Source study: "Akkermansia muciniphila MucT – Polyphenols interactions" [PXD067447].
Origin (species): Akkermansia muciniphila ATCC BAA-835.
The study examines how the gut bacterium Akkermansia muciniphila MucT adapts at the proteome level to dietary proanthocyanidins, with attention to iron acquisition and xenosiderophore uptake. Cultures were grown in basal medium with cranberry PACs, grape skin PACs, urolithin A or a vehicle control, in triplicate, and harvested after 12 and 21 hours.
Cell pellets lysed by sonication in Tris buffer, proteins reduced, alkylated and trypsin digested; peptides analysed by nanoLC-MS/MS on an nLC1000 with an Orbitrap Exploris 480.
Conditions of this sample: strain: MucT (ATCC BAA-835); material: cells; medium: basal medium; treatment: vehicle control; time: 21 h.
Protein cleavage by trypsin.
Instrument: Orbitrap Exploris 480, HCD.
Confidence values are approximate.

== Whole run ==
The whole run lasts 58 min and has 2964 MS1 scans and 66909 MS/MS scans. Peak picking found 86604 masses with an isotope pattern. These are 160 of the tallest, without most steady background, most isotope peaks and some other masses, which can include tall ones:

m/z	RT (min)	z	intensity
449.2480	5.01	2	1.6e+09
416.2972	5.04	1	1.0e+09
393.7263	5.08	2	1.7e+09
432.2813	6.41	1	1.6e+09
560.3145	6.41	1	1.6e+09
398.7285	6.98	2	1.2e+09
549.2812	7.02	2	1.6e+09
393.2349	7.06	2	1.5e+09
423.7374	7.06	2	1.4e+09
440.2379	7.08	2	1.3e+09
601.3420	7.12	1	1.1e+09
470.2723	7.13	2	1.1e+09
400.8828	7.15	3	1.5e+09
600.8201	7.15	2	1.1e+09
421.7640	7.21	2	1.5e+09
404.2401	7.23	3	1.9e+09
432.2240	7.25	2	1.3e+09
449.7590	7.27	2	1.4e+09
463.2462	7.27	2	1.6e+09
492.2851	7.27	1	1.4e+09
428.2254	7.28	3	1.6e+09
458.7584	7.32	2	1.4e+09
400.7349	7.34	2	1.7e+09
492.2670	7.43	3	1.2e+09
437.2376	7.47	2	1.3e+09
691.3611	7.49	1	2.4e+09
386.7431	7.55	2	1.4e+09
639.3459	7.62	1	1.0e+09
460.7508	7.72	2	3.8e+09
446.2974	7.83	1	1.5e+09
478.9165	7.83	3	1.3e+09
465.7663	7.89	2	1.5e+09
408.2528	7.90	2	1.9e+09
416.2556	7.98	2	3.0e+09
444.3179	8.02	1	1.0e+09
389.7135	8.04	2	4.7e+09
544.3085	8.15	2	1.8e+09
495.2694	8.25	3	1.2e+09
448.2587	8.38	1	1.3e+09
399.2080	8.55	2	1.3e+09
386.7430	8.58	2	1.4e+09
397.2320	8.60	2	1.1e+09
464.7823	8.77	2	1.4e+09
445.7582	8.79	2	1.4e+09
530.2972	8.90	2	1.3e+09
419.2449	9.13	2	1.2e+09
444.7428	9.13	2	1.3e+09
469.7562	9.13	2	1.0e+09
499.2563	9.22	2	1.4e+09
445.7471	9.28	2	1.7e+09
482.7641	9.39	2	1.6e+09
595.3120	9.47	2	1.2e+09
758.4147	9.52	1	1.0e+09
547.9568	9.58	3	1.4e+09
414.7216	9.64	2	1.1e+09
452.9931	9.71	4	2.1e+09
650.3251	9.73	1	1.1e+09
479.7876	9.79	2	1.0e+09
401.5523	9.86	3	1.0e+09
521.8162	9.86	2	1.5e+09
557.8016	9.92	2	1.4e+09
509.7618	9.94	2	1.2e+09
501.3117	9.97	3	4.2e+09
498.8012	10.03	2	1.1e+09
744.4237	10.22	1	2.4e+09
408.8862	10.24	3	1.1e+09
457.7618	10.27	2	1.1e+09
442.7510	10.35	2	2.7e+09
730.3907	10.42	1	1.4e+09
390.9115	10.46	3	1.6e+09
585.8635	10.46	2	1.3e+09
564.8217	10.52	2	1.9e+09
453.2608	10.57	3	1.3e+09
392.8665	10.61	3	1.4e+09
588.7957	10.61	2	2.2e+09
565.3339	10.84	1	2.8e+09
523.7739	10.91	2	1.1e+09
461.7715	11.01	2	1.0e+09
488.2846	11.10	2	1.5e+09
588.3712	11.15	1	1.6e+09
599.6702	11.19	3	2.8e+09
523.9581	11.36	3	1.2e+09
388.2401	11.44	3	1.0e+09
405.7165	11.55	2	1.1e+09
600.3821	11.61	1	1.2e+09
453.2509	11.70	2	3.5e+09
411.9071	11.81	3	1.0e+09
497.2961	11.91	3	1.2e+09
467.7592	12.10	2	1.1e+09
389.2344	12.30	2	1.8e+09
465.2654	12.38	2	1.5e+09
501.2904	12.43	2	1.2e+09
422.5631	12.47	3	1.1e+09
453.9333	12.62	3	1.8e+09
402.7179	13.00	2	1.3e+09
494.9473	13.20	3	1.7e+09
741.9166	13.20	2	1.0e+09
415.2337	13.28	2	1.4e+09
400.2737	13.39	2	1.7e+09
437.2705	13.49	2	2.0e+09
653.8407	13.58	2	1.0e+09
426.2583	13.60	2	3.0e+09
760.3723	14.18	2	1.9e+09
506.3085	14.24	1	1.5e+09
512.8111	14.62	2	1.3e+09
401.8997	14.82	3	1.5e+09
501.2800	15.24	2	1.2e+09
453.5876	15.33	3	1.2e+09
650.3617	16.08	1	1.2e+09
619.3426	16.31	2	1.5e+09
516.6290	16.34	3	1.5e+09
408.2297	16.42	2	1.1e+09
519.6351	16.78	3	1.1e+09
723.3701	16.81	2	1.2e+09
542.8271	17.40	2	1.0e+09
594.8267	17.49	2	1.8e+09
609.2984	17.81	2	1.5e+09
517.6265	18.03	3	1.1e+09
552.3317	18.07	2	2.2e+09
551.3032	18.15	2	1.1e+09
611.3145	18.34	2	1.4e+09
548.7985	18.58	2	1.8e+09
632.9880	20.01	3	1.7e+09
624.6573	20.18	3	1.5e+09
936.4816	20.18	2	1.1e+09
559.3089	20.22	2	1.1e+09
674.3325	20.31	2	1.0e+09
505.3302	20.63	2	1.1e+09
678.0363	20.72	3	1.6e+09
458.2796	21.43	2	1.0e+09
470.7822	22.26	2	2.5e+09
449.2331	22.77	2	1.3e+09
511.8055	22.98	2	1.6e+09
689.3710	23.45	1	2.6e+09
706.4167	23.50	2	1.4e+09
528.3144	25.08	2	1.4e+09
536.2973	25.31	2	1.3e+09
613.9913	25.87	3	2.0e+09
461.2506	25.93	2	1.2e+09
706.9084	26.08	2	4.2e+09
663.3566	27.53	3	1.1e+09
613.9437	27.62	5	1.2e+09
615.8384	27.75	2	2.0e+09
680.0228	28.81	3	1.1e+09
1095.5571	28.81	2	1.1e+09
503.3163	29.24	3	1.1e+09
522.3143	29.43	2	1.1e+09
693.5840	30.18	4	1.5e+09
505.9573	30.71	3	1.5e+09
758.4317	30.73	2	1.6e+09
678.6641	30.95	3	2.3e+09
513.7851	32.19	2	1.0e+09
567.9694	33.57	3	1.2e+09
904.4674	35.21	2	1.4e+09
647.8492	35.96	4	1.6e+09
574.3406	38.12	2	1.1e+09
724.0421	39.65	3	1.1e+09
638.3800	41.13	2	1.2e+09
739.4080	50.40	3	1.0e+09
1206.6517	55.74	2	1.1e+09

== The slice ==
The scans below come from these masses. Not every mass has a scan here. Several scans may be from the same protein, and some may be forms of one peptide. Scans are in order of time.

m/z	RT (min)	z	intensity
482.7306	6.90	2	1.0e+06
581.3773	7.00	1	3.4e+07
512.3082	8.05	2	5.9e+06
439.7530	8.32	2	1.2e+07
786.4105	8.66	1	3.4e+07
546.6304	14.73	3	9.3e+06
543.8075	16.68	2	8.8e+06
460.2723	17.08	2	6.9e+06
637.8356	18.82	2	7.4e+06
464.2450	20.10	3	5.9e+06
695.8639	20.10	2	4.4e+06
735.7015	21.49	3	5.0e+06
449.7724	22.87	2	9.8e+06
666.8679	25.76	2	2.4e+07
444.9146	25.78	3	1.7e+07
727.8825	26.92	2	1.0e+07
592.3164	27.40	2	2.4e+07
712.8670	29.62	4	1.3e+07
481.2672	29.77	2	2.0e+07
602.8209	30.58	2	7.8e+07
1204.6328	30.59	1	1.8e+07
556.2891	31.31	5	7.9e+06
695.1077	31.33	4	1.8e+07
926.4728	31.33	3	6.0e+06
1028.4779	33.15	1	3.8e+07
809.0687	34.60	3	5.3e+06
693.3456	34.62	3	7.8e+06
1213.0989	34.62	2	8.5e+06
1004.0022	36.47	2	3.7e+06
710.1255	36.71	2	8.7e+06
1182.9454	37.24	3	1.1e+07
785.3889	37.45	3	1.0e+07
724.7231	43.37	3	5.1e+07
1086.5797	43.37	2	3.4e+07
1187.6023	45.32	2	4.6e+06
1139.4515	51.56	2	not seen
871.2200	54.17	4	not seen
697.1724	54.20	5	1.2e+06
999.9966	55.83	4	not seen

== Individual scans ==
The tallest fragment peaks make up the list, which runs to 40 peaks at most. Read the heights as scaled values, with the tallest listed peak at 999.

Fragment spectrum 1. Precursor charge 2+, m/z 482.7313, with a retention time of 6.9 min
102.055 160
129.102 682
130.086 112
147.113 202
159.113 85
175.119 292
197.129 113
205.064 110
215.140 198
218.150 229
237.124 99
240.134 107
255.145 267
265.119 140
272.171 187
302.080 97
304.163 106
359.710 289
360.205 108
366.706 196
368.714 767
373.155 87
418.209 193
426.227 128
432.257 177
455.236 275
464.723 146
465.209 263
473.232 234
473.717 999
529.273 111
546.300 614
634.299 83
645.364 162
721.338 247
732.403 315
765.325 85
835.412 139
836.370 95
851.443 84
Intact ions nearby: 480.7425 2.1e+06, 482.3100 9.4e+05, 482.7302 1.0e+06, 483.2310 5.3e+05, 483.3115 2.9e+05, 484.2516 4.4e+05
Suggested sequence: ECSVNKER (confidence 99%)
Fragment ions: y1 (175.119), y2 (304.163), y3 (432.257), y4 (546.300), y5 (645.364), y6 (732.403), y6 2+ (366.706), y7 (835.412), y7 2+ (418.209), y4-NH3 (529.273), b3-H2O (302.080), a1 (102.055), a2 (205.064)

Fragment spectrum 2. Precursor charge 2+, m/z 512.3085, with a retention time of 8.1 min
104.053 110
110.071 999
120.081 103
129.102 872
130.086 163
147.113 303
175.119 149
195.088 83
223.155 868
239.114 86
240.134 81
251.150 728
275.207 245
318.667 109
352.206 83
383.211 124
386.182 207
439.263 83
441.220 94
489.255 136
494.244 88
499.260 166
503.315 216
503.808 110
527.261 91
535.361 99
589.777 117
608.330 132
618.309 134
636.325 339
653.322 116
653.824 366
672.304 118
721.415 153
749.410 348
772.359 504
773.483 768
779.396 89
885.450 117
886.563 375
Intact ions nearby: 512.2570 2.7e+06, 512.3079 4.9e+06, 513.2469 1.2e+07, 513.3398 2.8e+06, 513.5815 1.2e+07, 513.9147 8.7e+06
Suggested sequence: HLTHFIKK (confidence 99%)
Fragment ions: y1 (147.113), y2 (275.207), y4 (535.361), b2 (251.150), b4 (489.255), b5 (636.325), b5 2+ (318.667), b6 (749.410), y1-H2O (129.102), y1-NH3 (130.086), b5-H2O (618.309), a2 (223.155), a5 (608.330), a6 (721.415), int TH (239.114), int THF (386.182), H immonium (110.071), F immonium (120.081)

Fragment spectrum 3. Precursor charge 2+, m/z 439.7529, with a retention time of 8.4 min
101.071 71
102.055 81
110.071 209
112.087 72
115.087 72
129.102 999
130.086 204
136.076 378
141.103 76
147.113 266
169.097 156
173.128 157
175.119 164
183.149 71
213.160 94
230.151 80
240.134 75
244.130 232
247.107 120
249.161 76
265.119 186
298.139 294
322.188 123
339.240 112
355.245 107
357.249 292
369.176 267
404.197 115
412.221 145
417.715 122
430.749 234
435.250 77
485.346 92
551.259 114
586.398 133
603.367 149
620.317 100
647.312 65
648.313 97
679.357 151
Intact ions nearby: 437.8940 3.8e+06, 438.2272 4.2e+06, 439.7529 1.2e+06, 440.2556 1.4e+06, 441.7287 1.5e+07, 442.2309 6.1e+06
Suggested sequence: EYTKPLK (confidence 85%)
Fragment ions: y1 (147.113), y3 (357.249), y4 (485.346), y5 (586.398), y1-H2O (129.102), y1-NH3 (130.086), y3-H2O (339.240), a1 (102.055), a2 (265.119), prec-H2O 2+ (430.749), Y immonium (136.076)

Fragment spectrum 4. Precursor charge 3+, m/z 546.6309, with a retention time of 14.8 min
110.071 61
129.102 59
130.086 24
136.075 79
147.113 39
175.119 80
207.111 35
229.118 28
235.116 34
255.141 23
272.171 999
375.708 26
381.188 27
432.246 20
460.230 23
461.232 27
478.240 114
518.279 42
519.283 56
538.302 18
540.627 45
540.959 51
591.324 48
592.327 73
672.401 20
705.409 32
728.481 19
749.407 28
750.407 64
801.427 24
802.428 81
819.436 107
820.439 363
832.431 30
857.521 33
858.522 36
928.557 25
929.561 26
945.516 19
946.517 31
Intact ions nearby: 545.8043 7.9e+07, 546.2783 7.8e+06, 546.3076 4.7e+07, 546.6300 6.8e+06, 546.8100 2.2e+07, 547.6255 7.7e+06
Suggested sequence: FLGLLALNSGNHPER (confidence 55%)
Fragment ions: y1 (175.119), b7 (728.481), b9 (929.561), prec-H2O 3+ (540.627), prec-NH3 3+ (540.959), prec 2+ (819.436), H immonium (110.071)

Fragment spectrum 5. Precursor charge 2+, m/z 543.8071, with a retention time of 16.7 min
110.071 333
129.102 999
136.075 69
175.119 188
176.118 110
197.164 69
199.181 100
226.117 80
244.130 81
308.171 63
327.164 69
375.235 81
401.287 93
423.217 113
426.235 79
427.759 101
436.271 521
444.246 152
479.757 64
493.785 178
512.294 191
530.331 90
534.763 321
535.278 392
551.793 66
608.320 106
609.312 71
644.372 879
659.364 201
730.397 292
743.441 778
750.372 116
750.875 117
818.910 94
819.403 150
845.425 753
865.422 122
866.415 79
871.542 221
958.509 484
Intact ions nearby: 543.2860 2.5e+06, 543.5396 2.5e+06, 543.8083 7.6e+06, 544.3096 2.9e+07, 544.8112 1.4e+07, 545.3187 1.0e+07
Suggested sequence: KLDAFHISR (confidence 99%)
Fragment ions: y1 (175.119), y3 (375.235), y4 (512.294), y5 (659.364), y6 (730.397), y7 (845.425), y7 2+ (423.217), y8 (958.509), y8 2+ (479.757), H immonium (110.071)
Probable co-eluting peptide: TDKVNELLR (2+, m/z 544.31): y3 (401.287), b4 (444.246), y4 (530.331), y5 (644.372), y6 (743.441)

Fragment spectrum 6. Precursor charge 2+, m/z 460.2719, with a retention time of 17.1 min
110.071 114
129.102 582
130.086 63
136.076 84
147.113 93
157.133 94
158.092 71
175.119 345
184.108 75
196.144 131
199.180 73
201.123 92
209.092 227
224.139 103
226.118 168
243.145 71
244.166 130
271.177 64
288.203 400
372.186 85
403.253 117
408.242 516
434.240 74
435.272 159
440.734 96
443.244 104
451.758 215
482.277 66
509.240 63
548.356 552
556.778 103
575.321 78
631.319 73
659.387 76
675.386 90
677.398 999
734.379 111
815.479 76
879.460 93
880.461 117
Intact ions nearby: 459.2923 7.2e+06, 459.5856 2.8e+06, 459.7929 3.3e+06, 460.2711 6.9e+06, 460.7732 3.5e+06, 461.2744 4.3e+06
Suggested sequence: NKELFLR (confidence 99%)
Fragment ions: y1 (175.119), y2 (288.203), y3 (435.272), y4 (548.356), y5 (677.398), y6 2+ (403.253), b2 (243.145), b3 (372.186), y1-NH3 (158.092), y2-NH3 (271.177), y5-H2O (659.387), b2-NH3 (226.118), prec-NH3 2+ (451.758)

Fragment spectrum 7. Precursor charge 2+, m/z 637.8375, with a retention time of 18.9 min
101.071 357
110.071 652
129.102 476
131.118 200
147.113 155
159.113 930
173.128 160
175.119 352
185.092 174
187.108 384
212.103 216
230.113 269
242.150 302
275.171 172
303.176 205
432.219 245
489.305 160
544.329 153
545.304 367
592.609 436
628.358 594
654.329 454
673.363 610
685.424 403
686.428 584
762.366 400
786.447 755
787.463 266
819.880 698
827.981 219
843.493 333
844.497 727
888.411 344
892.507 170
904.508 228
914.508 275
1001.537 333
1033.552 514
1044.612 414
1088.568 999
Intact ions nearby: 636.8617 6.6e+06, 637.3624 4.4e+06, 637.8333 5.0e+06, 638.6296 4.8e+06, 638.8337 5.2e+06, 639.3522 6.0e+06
Suggested sequence: SVSSQLQLEQR (confidence 99%)
Fragment ions: y1 (175.119), y2 (303.176), y3 (432.219), y4 (545.304), y5 (673.363), y6 (786.447), y7 (914.508), y8 (1001.537), y9 (1088.568), b2 (187.108), a2 (159.113), Q immonium (101.071)

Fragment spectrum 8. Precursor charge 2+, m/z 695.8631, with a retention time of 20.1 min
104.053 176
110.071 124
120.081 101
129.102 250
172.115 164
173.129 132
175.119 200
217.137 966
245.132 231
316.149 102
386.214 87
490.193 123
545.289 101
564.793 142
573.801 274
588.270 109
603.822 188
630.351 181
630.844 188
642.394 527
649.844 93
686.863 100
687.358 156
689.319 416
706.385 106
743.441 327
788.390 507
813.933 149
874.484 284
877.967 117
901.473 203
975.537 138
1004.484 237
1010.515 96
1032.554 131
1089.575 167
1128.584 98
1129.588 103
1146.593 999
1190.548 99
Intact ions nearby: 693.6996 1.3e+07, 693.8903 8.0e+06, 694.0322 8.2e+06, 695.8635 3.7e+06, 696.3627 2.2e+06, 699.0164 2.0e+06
Suggested sequence: MLGGGTMTPELKR (confidence 99%)
Fragment ions: y1 (175.119), y5 (642.394), y6 (743.441), y7 (874.484), y8 (975.537), y9 (1032.554), y10 (1089.575), y10 2+ (545.289), y11 (1146.593), y11 2+ (573.801), y12 2+ (630.351), b2 (245.132), y11-H2O (1128.584), y11-H2O 2+ (564.793), a2 (217.137), prec-H2O 2+ (686.863), prec-NH3 2+ (687.358), M immonium (104.053), y11-H2O iso1 (1129.588)
Probable co-eluting peptide: LSDACIVTSDNPR (2+, m/z 695.83): b3 (316.149), y3 (386.214), y5 (588.270), y6 (689.319), y7 (788.390), y8 (901.473), y9 (1004.484), y11 (1190.548)

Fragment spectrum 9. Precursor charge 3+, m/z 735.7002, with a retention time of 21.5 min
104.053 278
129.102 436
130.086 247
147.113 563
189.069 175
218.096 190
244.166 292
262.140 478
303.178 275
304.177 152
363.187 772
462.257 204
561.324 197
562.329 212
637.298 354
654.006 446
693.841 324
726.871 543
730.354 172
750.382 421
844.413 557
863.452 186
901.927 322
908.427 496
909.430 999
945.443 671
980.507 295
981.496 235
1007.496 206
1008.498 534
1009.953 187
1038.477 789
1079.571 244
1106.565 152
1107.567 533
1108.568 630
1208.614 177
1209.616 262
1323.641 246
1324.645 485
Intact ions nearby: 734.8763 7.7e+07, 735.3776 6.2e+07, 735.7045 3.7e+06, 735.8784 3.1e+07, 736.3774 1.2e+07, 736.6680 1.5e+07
Suggested sequence: C(pam)APHLEDRPGTSQIWQAPK (confidence 40%)
Fragment ions: y1 (147.113), y2 (244.166), y15 2+ (863.452), y17 2+ (980.507), y17 3+ (654.006), y1-H2O (129.102), y1-NH3 (130.086), y18-NH3 2+ (1007.496), a2 (218.096)

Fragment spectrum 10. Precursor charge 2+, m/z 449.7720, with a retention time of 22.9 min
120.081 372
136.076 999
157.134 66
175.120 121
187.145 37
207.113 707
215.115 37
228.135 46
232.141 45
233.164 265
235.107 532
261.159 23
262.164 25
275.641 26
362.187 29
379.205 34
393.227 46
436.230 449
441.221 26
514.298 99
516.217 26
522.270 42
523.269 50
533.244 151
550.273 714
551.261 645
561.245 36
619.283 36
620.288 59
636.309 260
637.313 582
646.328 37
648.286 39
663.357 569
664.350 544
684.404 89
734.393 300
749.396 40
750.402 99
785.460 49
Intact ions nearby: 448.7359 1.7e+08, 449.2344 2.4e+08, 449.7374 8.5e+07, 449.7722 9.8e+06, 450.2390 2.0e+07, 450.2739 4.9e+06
Suggested sequence: ITGIPLER (confidence 90%)
Fragment ions: y1 (175.120), y4 (514.298), y6 (684.404), y7 (785.460), y7 2+ (393.227), a2 (187.145)
Probable co-eluting peptide: YAINGFGR (2+, m/z 449.23): y2 (232.141), b2 (235.107), y4 (436.230), y5 (550.273), y6 (663.357), y7 (734.393)

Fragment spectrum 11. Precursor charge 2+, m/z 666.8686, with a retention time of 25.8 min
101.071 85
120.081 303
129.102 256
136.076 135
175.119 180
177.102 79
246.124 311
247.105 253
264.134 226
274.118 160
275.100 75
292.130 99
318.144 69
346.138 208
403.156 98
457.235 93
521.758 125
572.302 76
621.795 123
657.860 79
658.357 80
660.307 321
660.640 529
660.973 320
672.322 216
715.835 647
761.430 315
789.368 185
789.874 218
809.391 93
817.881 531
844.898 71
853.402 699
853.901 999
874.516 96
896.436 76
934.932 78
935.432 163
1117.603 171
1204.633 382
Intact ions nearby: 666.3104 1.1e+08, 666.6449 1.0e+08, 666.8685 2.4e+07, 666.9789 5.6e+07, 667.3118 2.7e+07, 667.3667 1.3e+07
Suggested sequence: KSGGELPTQLFR (confidence 90%)
Fragment ions: y1 (175.119), y6 (761.430), y7 (874.516), y10 (1117.603), y11 (1204.633), b6 (572.302), prec-H2O 2+ (657.860), prec-NH3 2+ (658.357), Q immonium (101.071), F immonium (120.081)

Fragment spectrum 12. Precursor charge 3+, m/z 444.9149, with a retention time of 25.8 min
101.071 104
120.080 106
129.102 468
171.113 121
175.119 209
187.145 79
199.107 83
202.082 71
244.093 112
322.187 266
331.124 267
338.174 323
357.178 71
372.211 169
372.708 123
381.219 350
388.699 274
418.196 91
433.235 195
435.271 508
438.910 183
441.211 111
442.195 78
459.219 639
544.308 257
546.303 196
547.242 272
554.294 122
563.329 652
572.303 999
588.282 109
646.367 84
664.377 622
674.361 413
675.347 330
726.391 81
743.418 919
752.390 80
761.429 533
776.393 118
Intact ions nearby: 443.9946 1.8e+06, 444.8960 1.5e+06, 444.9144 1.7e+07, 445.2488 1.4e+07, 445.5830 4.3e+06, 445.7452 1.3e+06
Same neutral mass as scan 11, at another charge and at about the same time. The peaks in common include scan 11's b6, y1 and y6.
Suggested sequence: KSGGELPTQLFR (confidence 99%)
Fragment ions: y1 (175.119), y2 (322.187), y3 (435.271), y4 (563.329), y5 (664.377), y6 (761.429), y6 2+ (381.219), b5 (459.219), b6 (572.303), y4-NH3 (546.303), y5-H2O (646.367), y6-H2O (743.418), y6-H2O 2+ (372.211), y6-NH3 2+ (372.708), b2-NH3 (199.107), b5-H2O (441.211), b5-NH3 (442.195), b6-H2O (554.294), b8-H2O (752.390), a6 (544.308), prec-H2O 3+ (438.910), int SGG (202.082), int GGE (244.093), int SGGE (331.124), int GGEL (357.178), Q immonium (101.071), F immonium (120.080)

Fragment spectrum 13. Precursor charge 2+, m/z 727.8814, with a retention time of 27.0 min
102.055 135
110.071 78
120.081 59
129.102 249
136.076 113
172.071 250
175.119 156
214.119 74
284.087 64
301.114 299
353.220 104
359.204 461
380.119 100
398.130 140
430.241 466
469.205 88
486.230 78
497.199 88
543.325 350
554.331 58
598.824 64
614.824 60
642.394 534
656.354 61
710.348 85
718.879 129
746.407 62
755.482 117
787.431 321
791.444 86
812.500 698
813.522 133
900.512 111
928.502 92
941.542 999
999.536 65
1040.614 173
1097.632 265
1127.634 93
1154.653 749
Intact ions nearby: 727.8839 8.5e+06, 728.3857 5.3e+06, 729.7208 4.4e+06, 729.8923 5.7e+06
Suggested sequence: NGEGGVEGIVLAPSR (confidence 99%)
Fragment ions: y1 (175.119), y3 (359.204), y4 (430.241), y5 (543.325), y6 (642.394), y7 (755.482), y8 (812.500), y9 (941.542), y10 (1040.614), y11 (1097.632), y12 (1154.653), b2 (172.071), b3 (301.114), b3-NH3 (284.087), b5-NH3 (398.130), b6-NH3 (497.199), prec-H2O 2+ (718.879), int GGV (214.119), E immonium (102.055)

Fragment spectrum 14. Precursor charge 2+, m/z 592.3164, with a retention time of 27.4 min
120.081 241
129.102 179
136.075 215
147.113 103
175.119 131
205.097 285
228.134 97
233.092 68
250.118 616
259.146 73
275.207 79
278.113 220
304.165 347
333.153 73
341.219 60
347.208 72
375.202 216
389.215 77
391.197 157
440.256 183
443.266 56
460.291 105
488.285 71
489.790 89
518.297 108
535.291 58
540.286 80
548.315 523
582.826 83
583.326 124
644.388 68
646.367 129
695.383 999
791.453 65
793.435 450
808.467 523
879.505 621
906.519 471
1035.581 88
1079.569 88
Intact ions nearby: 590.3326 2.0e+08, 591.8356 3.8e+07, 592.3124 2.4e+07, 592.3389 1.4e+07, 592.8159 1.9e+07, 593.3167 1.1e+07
Suggested sequence: NYLFNAWKK (confidence 99%)
Fragment ions: y1 (147.113), y2 (275.207), y5 (646.367), y6 (793.435), y7 (906.519), y8 2+ (535.291), b2 (278.113), b3 (391.197), y1-H2O (129.102), a2 (250.118), int FNA (333.153), int LFN (375.202), F immonium (120.081), Y immonium (136.075)

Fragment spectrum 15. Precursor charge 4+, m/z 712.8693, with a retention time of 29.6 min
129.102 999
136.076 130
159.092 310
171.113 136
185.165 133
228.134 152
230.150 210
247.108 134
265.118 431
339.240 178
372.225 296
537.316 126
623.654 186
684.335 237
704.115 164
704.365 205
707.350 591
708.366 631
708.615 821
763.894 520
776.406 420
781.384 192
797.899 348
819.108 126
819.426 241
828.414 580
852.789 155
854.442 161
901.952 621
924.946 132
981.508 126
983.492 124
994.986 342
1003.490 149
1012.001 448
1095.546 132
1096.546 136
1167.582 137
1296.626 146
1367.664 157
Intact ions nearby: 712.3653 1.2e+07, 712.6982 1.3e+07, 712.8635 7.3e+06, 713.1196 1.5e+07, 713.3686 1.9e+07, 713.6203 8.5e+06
Suggested sequence: EYTKPLKWFEIGSC(pam)FRYEKPQK (confidence 35%)
Fragment ions: y3 (372.225), y11 2+ (707.350), y12 2+ (763.894), y13 2+ (828.414), y14 2+ (901.952), y15 2+ (994.986), y18 3+ (776.406), y19 3+ (819.108), y20 3+ (852.789), y1-H2O (129.102), a2 (265.118), prec-H2O 4+ (708.366), prec-NH3 4+ (708.615), int IG (171.113), int TK (230.150), int KPL (339.240), Y immonium (136.076), W immonium (159.092)

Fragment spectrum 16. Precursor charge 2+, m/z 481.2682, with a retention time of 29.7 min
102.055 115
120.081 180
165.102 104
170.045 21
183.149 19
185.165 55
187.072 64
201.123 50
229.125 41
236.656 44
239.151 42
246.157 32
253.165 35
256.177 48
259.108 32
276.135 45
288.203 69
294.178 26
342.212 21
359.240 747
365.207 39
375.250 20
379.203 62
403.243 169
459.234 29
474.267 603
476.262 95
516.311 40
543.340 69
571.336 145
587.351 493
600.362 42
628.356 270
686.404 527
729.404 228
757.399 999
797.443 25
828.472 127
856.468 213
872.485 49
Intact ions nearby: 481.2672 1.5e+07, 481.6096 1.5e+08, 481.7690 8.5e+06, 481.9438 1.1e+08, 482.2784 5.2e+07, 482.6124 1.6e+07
Suggested sequence: FQPLPGFR (confidence 90%)
Fragment ions: y3 (379.203), y4 (476.262), y6 (686.404), b2 (276.135), y4-NH3 (459.234), y7-NH3 (797.443), b2-NH3 (259.108), F immonium (120.081)
Probable co-eluting peptide: VRFPAGEVIDIRA (3+, m/z 481.61): y2 (246.157), b2 (256.177), y3 (359.240), b3 (403.243), y4 (474.267), b5 (571.336), y5 (587.351), b6 (628.356), b7 (757.399), b8 (856.468), y8 (872.485)

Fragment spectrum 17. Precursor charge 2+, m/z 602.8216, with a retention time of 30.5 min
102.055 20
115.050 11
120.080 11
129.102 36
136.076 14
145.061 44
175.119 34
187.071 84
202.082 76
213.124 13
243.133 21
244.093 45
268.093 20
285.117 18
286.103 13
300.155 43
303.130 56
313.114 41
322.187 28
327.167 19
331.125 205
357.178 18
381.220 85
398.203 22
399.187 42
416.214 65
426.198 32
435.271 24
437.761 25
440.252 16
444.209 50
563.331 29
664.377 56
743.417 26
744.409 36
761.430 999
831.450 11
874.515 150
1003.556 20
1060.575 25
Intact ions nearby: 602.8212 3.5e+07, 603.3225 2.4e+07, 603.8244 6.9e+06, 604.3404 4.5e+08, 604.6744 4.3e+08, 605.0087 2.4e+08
Against scan 11, the neutral mass is about 128.09 Da lighter. Shared peaks include that scan's y1, y6 and y7. Moved by the same mass: scan 11's b6 to 444.209 (b5 here).
Suggested sequence: SGGELPTQLFR (confidence 99%)
Fragment ions: y1 (175.119), y2 (322.187), y3 (435.271), y4 (563.331), y5 (664.377), y6 (761.430), y6 2+ (381.220), y7 (874.515), y7 2+ (437.761), y8 (1003.556), y9 (1060.575), b2 (145.061), b3 (202.082), b4 (331.125), b5 (444.209), y6-H2O (743.417), y6-NH3 (744.409), b4-H2O (313.114), b5-H2O (426.198), a4 (303.130), a5 (416.214), int GG (115.050), int GE (187.071), int EL (243.133), int GGE (244.093), int GEL (300.155), int PTQ (327.167), int GGEL (357.178), int LPTQ (440.252), E immonium (102.055), F immonium (120.080)

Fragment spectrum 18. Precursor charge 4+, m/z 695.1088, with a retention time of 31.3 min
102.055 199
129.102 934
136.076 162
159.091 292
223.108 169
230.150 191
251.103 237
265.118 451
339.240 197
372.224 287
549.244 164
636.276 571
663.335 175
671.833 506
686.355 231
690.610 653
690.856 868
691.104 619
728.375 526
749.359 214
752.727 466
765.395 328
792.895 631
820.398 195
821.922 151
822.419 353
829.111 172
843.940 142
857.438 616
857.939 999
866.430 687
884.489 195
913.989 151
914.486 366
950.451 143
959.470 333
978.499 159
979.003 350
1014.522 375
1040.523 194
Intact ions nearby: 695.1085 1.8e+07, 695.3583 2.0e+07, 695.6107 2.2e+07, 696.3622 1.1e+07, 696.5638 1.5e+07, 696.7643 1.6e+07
Suggested sequence: EYTKPLKWFEIGSCFRYEKPQK (confidence 90%)
Fragment ions: y3 (372.224), y11 2+ (671.833), y12 2+ (728.375), y13 2+ (792.895), y14 2+ (866.430), y15 2+ (959.470), y18 3+ (752.727), y20 3+ (829.111), y1-H2O (129.102), y16-H2O 2+ (1014.522), a1 (102.055), a2 (265.118), prec-H2O 4+ (690.610), prec-NH3 4+ (690.856), int TK (230.150), int KPL (339.240), Y immonium (136.076), W immonium (159.091), prec-NH3 4+ iso1 (691.104)

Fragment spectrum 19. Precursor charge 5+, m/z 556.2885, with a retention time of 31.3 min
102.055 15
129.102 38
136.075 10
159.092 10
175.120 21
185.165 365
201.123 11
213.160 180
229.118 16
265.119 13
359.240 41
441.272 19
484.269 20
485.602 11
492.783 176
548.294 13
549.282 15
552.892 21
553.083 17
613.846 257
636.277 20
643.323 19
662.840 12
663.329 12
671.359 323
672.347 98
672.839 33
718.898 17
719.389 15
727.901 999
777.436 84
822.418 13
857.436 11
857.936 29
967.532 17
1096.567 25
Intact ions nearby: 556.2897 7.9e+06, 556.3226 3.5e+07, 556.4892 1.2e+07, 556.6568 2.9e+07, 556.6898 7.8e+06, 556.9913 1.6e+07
Suggested sequence: EYTKPLKWFEIGSCFRYEKPQK (confidence 60%)
Fragment ions: y8 2+ (548.294), y10 2+ (643.323), y1-H2O (129.102), y11-NH3 2+ (663.329), y14-H2O 2+ (857.436), a1 (102.055), a2 (265.119), prec-NH3 5+ (552.892), Y immonium (136.075), W immonium (159.092)

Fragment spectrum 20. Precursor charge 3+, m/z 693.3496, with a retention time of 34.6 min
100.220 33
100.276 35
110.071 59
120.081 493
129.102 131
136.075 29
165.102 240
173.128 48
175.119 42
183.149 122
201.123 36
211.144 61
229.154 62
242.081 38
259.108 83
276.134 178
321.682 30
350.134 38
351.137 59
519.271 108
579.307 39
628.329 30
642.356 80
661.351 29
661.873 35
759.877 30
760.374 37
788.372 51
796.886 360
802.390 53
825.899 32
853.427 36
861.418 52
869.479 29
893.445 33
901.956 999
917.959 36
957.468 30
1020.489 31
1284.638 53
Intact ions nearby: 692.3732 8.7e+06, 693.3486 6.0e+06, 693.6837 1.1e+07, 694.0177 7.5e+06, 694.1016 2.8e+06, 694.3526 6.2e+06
Suggested sequence: FQPLPGFRDFAPADC(pam)AVR (confidence 40%)
Fragment ions: y1 (175.119), y4 (519.271), y7 (802.390), y9 (1020.489), y14 2+ (796.886), y15 2+ (853.427), y16 2+ (901.956), b2 (276.134), y14-NH3 2+ (788.372), y16-NH3 2+ (893.445), y17-NH3 2+ (957.468), b2-NH3 (259.108), int PL-CO (183.149), int PL (211.144), F immonium (120.081)

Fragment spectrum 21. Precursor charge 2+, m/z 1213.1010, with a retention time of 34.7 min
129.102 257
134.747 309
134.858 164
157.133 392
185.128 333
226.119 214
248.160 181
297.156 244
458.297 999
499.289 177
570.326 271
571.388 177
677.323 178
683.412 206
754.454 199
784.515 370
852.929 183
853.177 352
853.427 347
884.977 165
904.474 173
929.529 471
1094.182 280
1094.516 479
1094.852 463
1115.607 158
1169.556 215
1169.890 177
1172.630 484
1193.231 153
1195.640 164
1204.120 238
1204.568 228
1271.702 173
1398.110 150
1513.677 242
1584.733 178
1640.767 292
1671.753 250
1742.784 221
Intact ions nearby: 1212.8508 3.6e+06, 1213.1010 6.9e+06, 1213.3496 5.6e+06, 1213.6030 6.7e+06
Suggested sequence: ALKDAALASAGC(pam)DIFMVQASESR (confidence 30%)
Fragment ions: y6 (677.323), y13 (1513.677), y14 (1584.733), y15 (1671.753), y16 (1742.784), b2 (185.128), b5 (499.289), b6 (570.326), b7 (683.412), b8 (754.454), a2 (157.133)

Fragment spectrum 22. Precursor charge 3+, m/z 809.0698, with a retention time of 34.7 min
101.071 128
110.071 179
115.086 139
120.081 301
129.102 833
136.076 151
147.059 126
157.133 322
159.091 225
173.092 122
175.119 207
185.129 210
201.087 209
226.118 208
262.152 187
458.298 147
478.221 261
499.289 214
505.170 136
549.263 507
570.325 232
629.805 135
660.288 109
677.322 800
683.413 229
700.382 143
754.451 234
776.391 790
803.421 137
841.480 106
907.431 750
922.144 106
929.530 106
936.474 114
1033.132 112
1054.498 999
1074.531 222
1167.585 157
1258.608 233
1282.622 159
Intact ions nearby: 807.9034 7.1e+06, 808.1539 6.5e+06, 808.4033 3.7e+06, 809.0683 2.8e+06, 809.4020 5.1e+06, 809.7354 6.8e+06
Suggested sequence: ALKDAALASAGC(pam)DIFMVQASESR (confidence 70%)
Fragment ions: y1 (175.119), y2 (262.152), y4 (478.221), y5 (549.263), y6 (677.322), y7 (776.391), y8 (907.431), y9 (1054.498), y10 (1167.585), y11 (1282.622), b2 (185.129), b5 (499.289), b6 (570.325), b7 (683.413), b8 (754.451), b9 (841.480), b13 (1258.608), b13 2+ (629.805), a2 (157.133), Q immonium (101.071), F immonium (120.081)

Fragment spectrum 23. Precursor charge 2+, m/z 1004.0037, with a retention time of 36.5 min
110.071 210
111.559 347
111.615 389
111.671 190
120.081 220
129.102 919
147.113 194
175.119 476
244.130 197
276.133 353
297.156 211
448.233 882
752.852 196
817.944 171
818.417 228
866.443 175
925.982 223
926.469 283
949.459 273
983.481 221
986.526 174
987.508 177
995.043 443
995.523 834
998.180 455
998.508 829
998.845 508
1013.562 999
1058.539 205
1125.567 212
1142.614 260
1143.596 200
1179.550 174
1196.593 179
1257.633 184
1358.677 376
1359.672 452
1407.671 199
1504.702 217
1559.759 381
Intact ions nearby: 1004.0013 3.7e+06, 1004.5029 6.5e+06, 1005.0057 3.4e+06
Suggested sequence: FQPLPGFRDFAPADCAVR (confidence 60%)
Fragment ions: y1 (175.119), y4 (448.233), y9 (949.459), y16 2+ (866.443), b2 (276.133), b9 (1058.539), b14 (1559.759), y14-NH3 (1504.702), y14-NH3 2+ (752.852), F immonium (120.081)

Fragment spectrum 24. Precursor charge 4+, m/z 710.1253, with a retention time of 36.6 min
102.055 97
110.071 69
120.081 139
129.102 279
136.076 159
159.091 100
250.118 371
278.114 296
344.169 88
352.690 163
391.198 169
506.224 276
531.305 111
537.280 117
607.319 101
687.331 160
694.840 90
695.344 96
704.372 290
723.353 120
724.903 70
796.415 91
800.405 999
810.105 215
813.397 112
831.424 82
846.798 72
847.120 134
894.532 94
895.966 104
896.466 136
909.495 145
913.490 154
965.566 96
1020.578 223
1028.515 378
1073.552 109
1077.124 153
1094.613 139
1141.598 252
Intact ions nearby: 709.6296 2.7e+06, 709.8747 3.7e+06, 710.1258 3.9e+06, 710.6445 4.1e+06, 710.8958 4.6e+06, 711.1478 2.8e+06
Suggested sequence: VAHRYGFLEWEGPTVEATELYLKK as its M+1 isotope (confidence 90%)
Fragment ions: y7 (894.532), y8 (965.566), y9 (1094.613), y13 2+ (724.903), b7 (831.424), b9 (1073.552), b9 2+ (537.280), b11 2+ (694.840), b12 2+ (723.353), y1-H2O (129.102), b14-H2O 2+ (813.397), E immonium (102.055), H immonium (110.071), F immonium (120.081), Y immonium (136.076), W immonium (159.091), b11 2+ iso1 (695.344)

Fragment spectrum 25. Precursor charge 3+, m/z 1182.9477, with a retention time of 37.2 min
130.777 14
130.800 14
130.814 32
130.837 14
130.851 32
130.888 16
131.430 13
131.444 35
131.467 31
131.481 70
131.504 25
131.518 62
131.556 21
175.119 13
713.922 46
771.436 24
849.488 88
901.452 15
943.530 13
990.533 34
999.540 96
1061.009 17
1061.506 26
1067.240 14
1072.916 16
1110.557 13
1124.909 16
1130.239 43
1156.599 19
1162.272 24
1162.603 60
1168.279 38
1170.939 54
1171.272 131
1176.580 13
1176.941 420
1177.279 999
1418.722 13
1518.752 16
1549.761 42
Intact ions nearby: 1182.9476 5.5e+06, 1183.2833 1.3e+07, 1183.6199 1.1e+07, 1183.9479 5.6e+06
Suggested sequence: SGGELPTQLFRFTDQGDRDITIRPELTASLGR (confidence 60%)
Fragment ions: y1 (175.119), y9 (943.530), y13 2+ (713.922), y14 2+ (771.436), y15 2+ (849.488), y18 2+ (999.540), b14 (1549.761), b19 2+ (1061.009), y18-H2O 2+ (990.533), prec-H2O 3+ (1176.941), prec-NH3 3+ (1177.279), b19 2+ iso1 (1061.506)

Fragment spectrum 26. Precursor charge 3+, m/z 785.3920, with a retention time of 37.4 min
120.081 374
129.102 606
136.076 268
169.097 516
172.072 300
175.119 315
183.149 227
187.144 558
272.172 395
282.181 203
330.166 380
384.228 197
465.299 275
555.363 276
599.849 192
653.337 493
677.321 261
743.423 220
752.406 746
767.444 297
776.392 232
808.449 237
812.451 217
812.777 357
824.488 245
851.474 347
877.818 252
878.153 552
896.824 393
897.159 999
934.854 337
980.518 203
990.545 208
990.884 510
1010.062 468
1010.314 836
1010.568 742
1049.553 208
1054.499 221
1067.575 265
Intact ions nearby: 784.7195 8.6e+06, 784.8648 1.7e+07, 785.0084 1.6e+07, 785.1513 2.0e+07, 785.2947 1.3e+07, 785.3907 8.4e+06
Suggested sequence: ALKDAALASAGCDIFMVQASESR (confidence 60%)
Fragment ions: y1 (175.119), y6 (677.321), y7 (776.392), y9 (1054.499), F immonium (120.081)

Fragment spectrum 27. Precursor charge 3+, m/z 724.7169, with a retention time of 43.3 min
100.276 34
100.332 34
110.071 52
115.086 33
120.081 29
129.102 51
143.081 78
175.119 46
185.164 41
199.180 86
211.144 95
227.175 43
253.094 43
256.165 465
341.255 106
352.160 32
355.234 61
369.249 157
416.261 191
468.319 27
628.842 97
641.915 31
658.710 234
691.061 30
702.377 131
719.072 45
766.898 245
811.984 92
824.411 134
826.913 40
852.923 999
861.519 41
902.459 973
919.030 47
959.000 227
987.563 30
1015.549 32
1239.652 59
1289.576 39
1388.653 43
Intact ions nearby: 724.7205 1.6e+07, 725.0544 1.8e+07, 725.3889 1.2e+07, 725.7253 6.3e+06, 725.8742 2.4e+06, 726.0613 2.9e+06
Suggested sequence: AALIVGDEFPVMELRDLGAR (confidence 90%)
Fragment ions: y1 (175.119), y4 (416.261), y11 2+ (628.842), y12 2+ (702.377), y13 2+ (766.898), y14 2+ (824.411), y15 2+ (852.923), y16 2+ (902.459), y17 2+ (959.000), y18 2+ (1015.549), b2 (143.081), b3 (256.165), b4 (369.249), b5 (468.319), y11-NH3 (1239.652), a2 (115.086), a4 (341.255), int LI-CO (199.180), int LI (227.175), F immonium (120.081)

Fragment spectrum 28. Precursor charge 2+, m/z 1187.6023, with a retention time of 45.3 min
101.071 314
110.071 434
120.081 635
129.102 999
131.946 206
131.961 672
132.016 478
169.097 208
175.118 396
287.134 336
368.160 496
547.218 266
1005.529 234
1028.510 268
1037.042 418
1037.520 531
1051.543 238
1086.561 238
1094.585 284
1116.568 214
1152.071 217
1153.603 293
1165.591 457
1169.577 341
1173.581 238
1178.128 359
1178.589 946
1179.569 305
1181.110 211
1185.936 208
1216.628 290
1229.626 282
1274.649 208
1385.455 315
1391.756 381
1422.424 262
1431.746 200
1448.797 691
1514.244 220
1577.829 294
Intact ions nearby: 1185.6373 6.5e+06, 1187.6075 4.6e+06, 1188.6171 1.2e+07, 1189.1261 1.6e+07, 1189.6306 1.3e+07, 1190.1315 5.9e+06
Suggested sequence: YGFLEWEGPTVEATELYLKK as its M+1 isotope (confidence 60%)
Fragment ions: y12 (1391.756), y13 (1448.797), y14 (1577.829), b3 (368.160), y1-H2O (129.102), y13-NH3 (1431.746), prec-NH3 2+ (1178.589), F immonium (120.081)

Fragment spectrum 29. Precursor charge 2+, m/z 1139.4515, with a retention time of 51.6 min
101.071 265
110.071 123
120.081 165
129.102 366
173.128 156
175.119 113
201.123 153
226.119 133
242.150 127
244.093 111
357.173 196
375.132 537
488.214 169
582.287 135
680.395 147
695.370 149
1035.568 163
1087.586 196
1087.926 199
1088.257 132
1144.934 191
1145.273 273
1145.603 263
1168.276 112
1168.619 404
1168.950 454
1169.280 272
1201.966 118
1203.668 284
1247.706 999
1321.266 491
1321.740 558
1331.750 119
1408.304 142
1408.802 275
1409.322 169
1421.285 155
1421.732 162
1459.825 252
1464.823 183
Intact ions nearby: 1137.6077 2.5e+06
Suggested sequence: unidentified

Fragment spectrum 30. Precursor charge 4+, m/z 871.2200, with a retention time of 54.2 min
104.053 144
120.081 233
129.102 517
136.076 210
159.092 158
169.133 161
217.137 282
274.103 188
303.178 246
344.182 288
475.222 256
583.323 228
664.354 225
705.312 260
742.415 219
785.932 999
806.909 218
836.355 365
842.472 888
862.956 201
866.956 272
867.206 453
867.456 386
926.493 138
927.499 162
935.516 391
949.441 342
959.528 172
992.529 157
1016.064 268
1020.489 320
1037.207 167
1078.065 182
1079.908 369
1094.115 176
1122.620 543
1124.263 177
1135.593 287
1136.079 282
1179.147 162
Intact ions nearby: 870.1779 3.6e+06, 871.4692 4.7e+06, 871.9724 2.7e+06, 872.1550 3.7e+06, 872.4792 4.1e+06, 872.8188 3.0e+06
Suggested sequence: IMKEQRIEAIDGNNWISGIIDRLILDGDGAR (confidence 90%)
Fragment ions: y3 (303.178), y5 (475.222), y14 2+ (742.415), y15 2+ (785.932), y16 2+ (842.472), y17 2+ (935.516), y18 2+ (992.529), y20 2+ (1078.065), y28 3+ (1037.207), y29 3+ (1079.908), b11 2+ (664.354), b14 2+ (806.909), a2 (217.137), prec-NH3 4+ (866.956), M immonium (104.053), W immonium (159.092), prec-NH3 4+ iso1 (867.206), prec-NH3 4+ iso2 (867.456)

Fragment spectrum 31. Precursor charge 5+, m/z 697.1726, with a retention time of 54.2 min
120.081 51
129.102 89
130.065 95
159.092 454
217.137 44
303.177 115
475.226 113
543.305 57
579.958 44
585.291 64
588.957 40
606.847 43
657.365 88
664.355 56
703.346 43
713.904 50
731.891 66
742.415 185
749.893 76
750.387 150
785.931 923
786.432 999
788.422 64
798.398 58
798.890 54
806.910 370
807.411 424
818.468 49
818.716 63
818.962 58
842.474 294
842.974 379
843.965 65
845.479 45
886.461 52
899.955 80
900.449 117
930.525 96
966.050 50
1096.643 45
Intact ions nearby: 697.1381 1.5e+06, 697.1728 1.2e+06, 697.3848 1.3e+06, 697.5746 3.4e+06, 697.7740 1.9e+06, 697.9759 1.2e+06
Same neutral mass as scan 30, at another charge and at about the same time. Shared peaks include scan 30's b11 2+, b14 2+, y3, y5, y14 2+, y15 2+ and y16 2+.
Suggested sequence: IMKEQRIEAIDGNNWISGIIDRLILDGDGAR (confidence 90%)
Fragment ions: y3 (303.177), y5 (475.226), y7 (703.346), y10 2+ (543.305), y12 2+ (657.365), y13 2+ (713.904), y14 2+ (742.415), y15 2+ (785.931), y16 2+ (842.474), b6 (786.432), b10 2+ (606.847), b11 2+ (664.355), b13 2+ (749.893), b14 2+ (806.910), b15 2+ (899.955), a2 (217.137), W immonium (159.092), b14 2+ iso1 (807.411), y16 2+ iso1 (842.974), b15 2+ iso1 (900.449)

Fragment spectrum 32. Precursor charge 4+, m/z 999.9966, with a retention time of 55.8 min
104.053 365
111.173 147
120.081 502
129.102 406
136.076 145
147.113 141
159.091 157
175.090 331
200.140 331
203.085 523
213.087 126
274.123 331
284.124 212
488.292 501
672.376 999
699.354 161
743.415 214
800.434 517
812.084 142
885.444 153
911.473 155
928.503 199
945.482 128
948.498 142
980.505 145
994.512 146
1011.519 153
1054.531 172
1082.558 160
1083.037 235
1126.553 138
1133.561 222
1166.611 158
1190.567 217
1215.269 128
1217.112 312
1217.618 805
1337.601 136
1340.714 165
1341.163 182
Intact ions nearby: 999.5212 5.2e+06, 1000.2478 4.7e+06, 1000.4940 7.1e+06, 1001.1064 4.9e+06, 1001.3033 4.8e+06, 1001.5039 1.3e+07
Suggested sequence: YDTLVGALSNNAVDMPATGFAMGDAVITHLIEQTPHAR (confidence 60%)
Fragment ions: y18 2+ (980.505), y20 2+ (1082.558), y23 2+ (1217.112), M immonium (104.053), F immonium (120.081), Y immonium (136.076), y23 2+ iso1 (1217.618)

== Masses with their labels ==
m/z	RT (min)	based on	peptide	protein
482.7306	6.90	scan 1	ECSVNKER	DNA 3'-5' helicase (B2ULJ5)
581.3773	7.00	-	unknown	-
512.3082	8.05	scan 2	HLTHFIKK	DNA 3'-5' helicase (B2ULJ5)
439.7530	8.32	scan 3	EYTKPLK	Histidine--tRNA ligase (B2UKU8)
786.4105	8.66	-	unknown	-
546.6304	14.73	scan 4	FLGLLALNSGNHPER (uncertain)	DNA 3'-5' helicase (B2ULJ5), if the peptide is right
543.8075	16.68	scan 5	KLDAFHISR	Histidine--tRNA ligase (B2UKU8)
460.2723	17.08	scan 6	NKELFLR	DNA 3'-5' helicase (B2ULJ5)
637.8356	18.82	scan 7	SVSSQLQLEQR	DNA 3'-5' helicase (B2ULJ5)
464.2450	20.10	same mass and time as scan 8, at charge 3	MLGGGTMTPELKR	DNA 3'-5' helicase (B2ULJ5)
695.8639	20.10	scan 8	MLGGGTMTPELKR	DNA 3'-5' helicase (B2ULJ5)
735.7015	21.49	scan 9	C(pam)APHLEDRPGTSQIWQAPK (only a guess)	DNA 3'-5' helicase (B2ULJ5), if the peptide is right
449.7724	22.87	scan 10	ITGIPLER	DNA 3'-5' helicase (B2ULJ5)
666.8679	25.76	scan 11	KSGGELPTQLFR	Histidine--tRNA ligase (B2UKU8)
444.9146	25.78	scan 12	KSGGELPTQLFR	Histidine--tRNA ligase (B2UKU8)
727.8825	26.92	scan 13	NGEGGVEGIVLAPSR	DNA 3'-5' helicase (B2ULJ5)
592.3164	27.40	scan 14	NYLFNAWKK	Histidine--tRNA ligase (B2UKU8)
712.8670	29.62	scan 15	EYTKPLKWFEIGSC(pam)FRYEKPQK (only a guess)	Histidine--tRNA ligase (B2UKU8), if the peptide is right
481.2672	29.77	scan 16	FQPLPGFR	Histidine--tRNA ligase (B2UKU8)
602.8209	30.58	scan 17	SGGELPTQLFR	Histidine--tRNA ligase (B2UKU8)
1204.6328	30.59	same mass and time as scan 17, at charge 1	SGGELPTQLFR	Histidine--tRNA ligase (B2UKU8)
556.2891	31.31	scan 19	EYTKPLKWFEIGSCFRYEKPQK (uncertain)	Histidine--tRNA ligase (B2UKU8), if the peptide is right
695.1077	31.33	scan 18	EYTKPLKWFEIGSCFRYEKPQK	Histidine--tRNA ligase (B2UKU8)
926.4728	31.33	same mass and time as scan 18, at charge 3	EYTKPLKWFEIGSCFRYEKPQK	Histidine--tRNA ligase (B2UKU8)
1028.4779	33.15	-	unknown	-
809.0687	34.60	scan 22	ALKDAALASAGC(pam)DIFMVQASESR (uncertain)	Histidine--tRNA ligase (B2UKU8), if the peptide is right
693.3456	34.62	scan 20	FQPLPGFRDFAPADC(pam)AVR (only a guess)	Histidine--tRNA ligase (B2UKU8), if the peptide is right
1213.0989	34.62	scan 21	ALKDAALASAGC(pam)DIFMVQASESR (only a guess)	Histidine--tRNA ligase (B2UKU8), if the peptide is right
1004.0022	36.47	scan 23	FQPLPGFRDFAPADCAVR (uncertain)	Histidine--tRNA ligase (B2UKU8), if the peptide is right
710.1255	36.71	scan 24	VAHRYGFLEWEGPTVEATELYLKK as its M+1 isotope	Histidine--tRNA ligase (B2UKU8)
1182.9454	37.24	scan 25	SGGELPTQLFRFTDQGDRDITIRPELTASLGR (uncertain)	Histidine--tRNA ligase (B2UKU8), if the peptide is right
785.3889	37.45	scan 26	ALKDAALASAGCDIFMVQASESR (uncertain)	Histidine--tRNA ligase (B2UKU8), if the peptide is right
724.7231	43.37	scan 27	AALIVGDEFPVMELRDLGAR	Histidine--tRNA ligase (B2UKU8)
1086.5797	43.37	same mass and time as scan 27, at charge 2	AALIVGDEFPVMELRDLGAR	Histidine--tRNA ligase (B2UKU8)
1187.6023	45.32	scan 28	YGFLEWEGPTVEATELYLKK as its M+1 isotope (uncertain)	Histidine--tRNA ligase (B2UKU8), if the peptide is right
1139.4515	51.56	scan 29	unknown	-
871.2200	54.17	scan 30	IMKEQRIEAIDGNNWISGIIDRLILDGDGAR	DNA 3'-5' helicase (B2ULJ5)
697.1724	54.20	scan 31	IMKEQRIEAIDGNNWISGIIDRLILDGDGAR	DNA 3'-5' helicase (B2ULJ5)
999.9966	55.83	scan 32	YDTLVGALSNNAVDMPATGFAMGDAVITHLIEQTPHAR (uncertain)	Histidine--tRNA ligase (B2UKU8), if the peptide is right

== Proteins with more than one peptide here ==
- Scans 1, 2, 6, 7, 8, 10, 13, 30 and 31: 8 peptides of DNA 3'-5' helicase (Amuc_1561, B2ULJ5). These scans cover residues 170-177, 269-275, 369-381, 451-461, 742-764, 967-997 and 1030-1037 of its 1054 residues. Scans 4 and 9 may belong here too.
- Scans 3, 5, 11, 12, 14, 16, 17, 18, 24 and 27: 9 peptides of Histidine--tRNA ligase (Amuc_1397, B2UKU8). These scans cover residues 6-13, 24-67, 96-117, 205-213 and 384-403 of its 424 residues. Scans 15, 19, 20, 21, 22, 23, 25, 26, 28 and 32 may belong here too.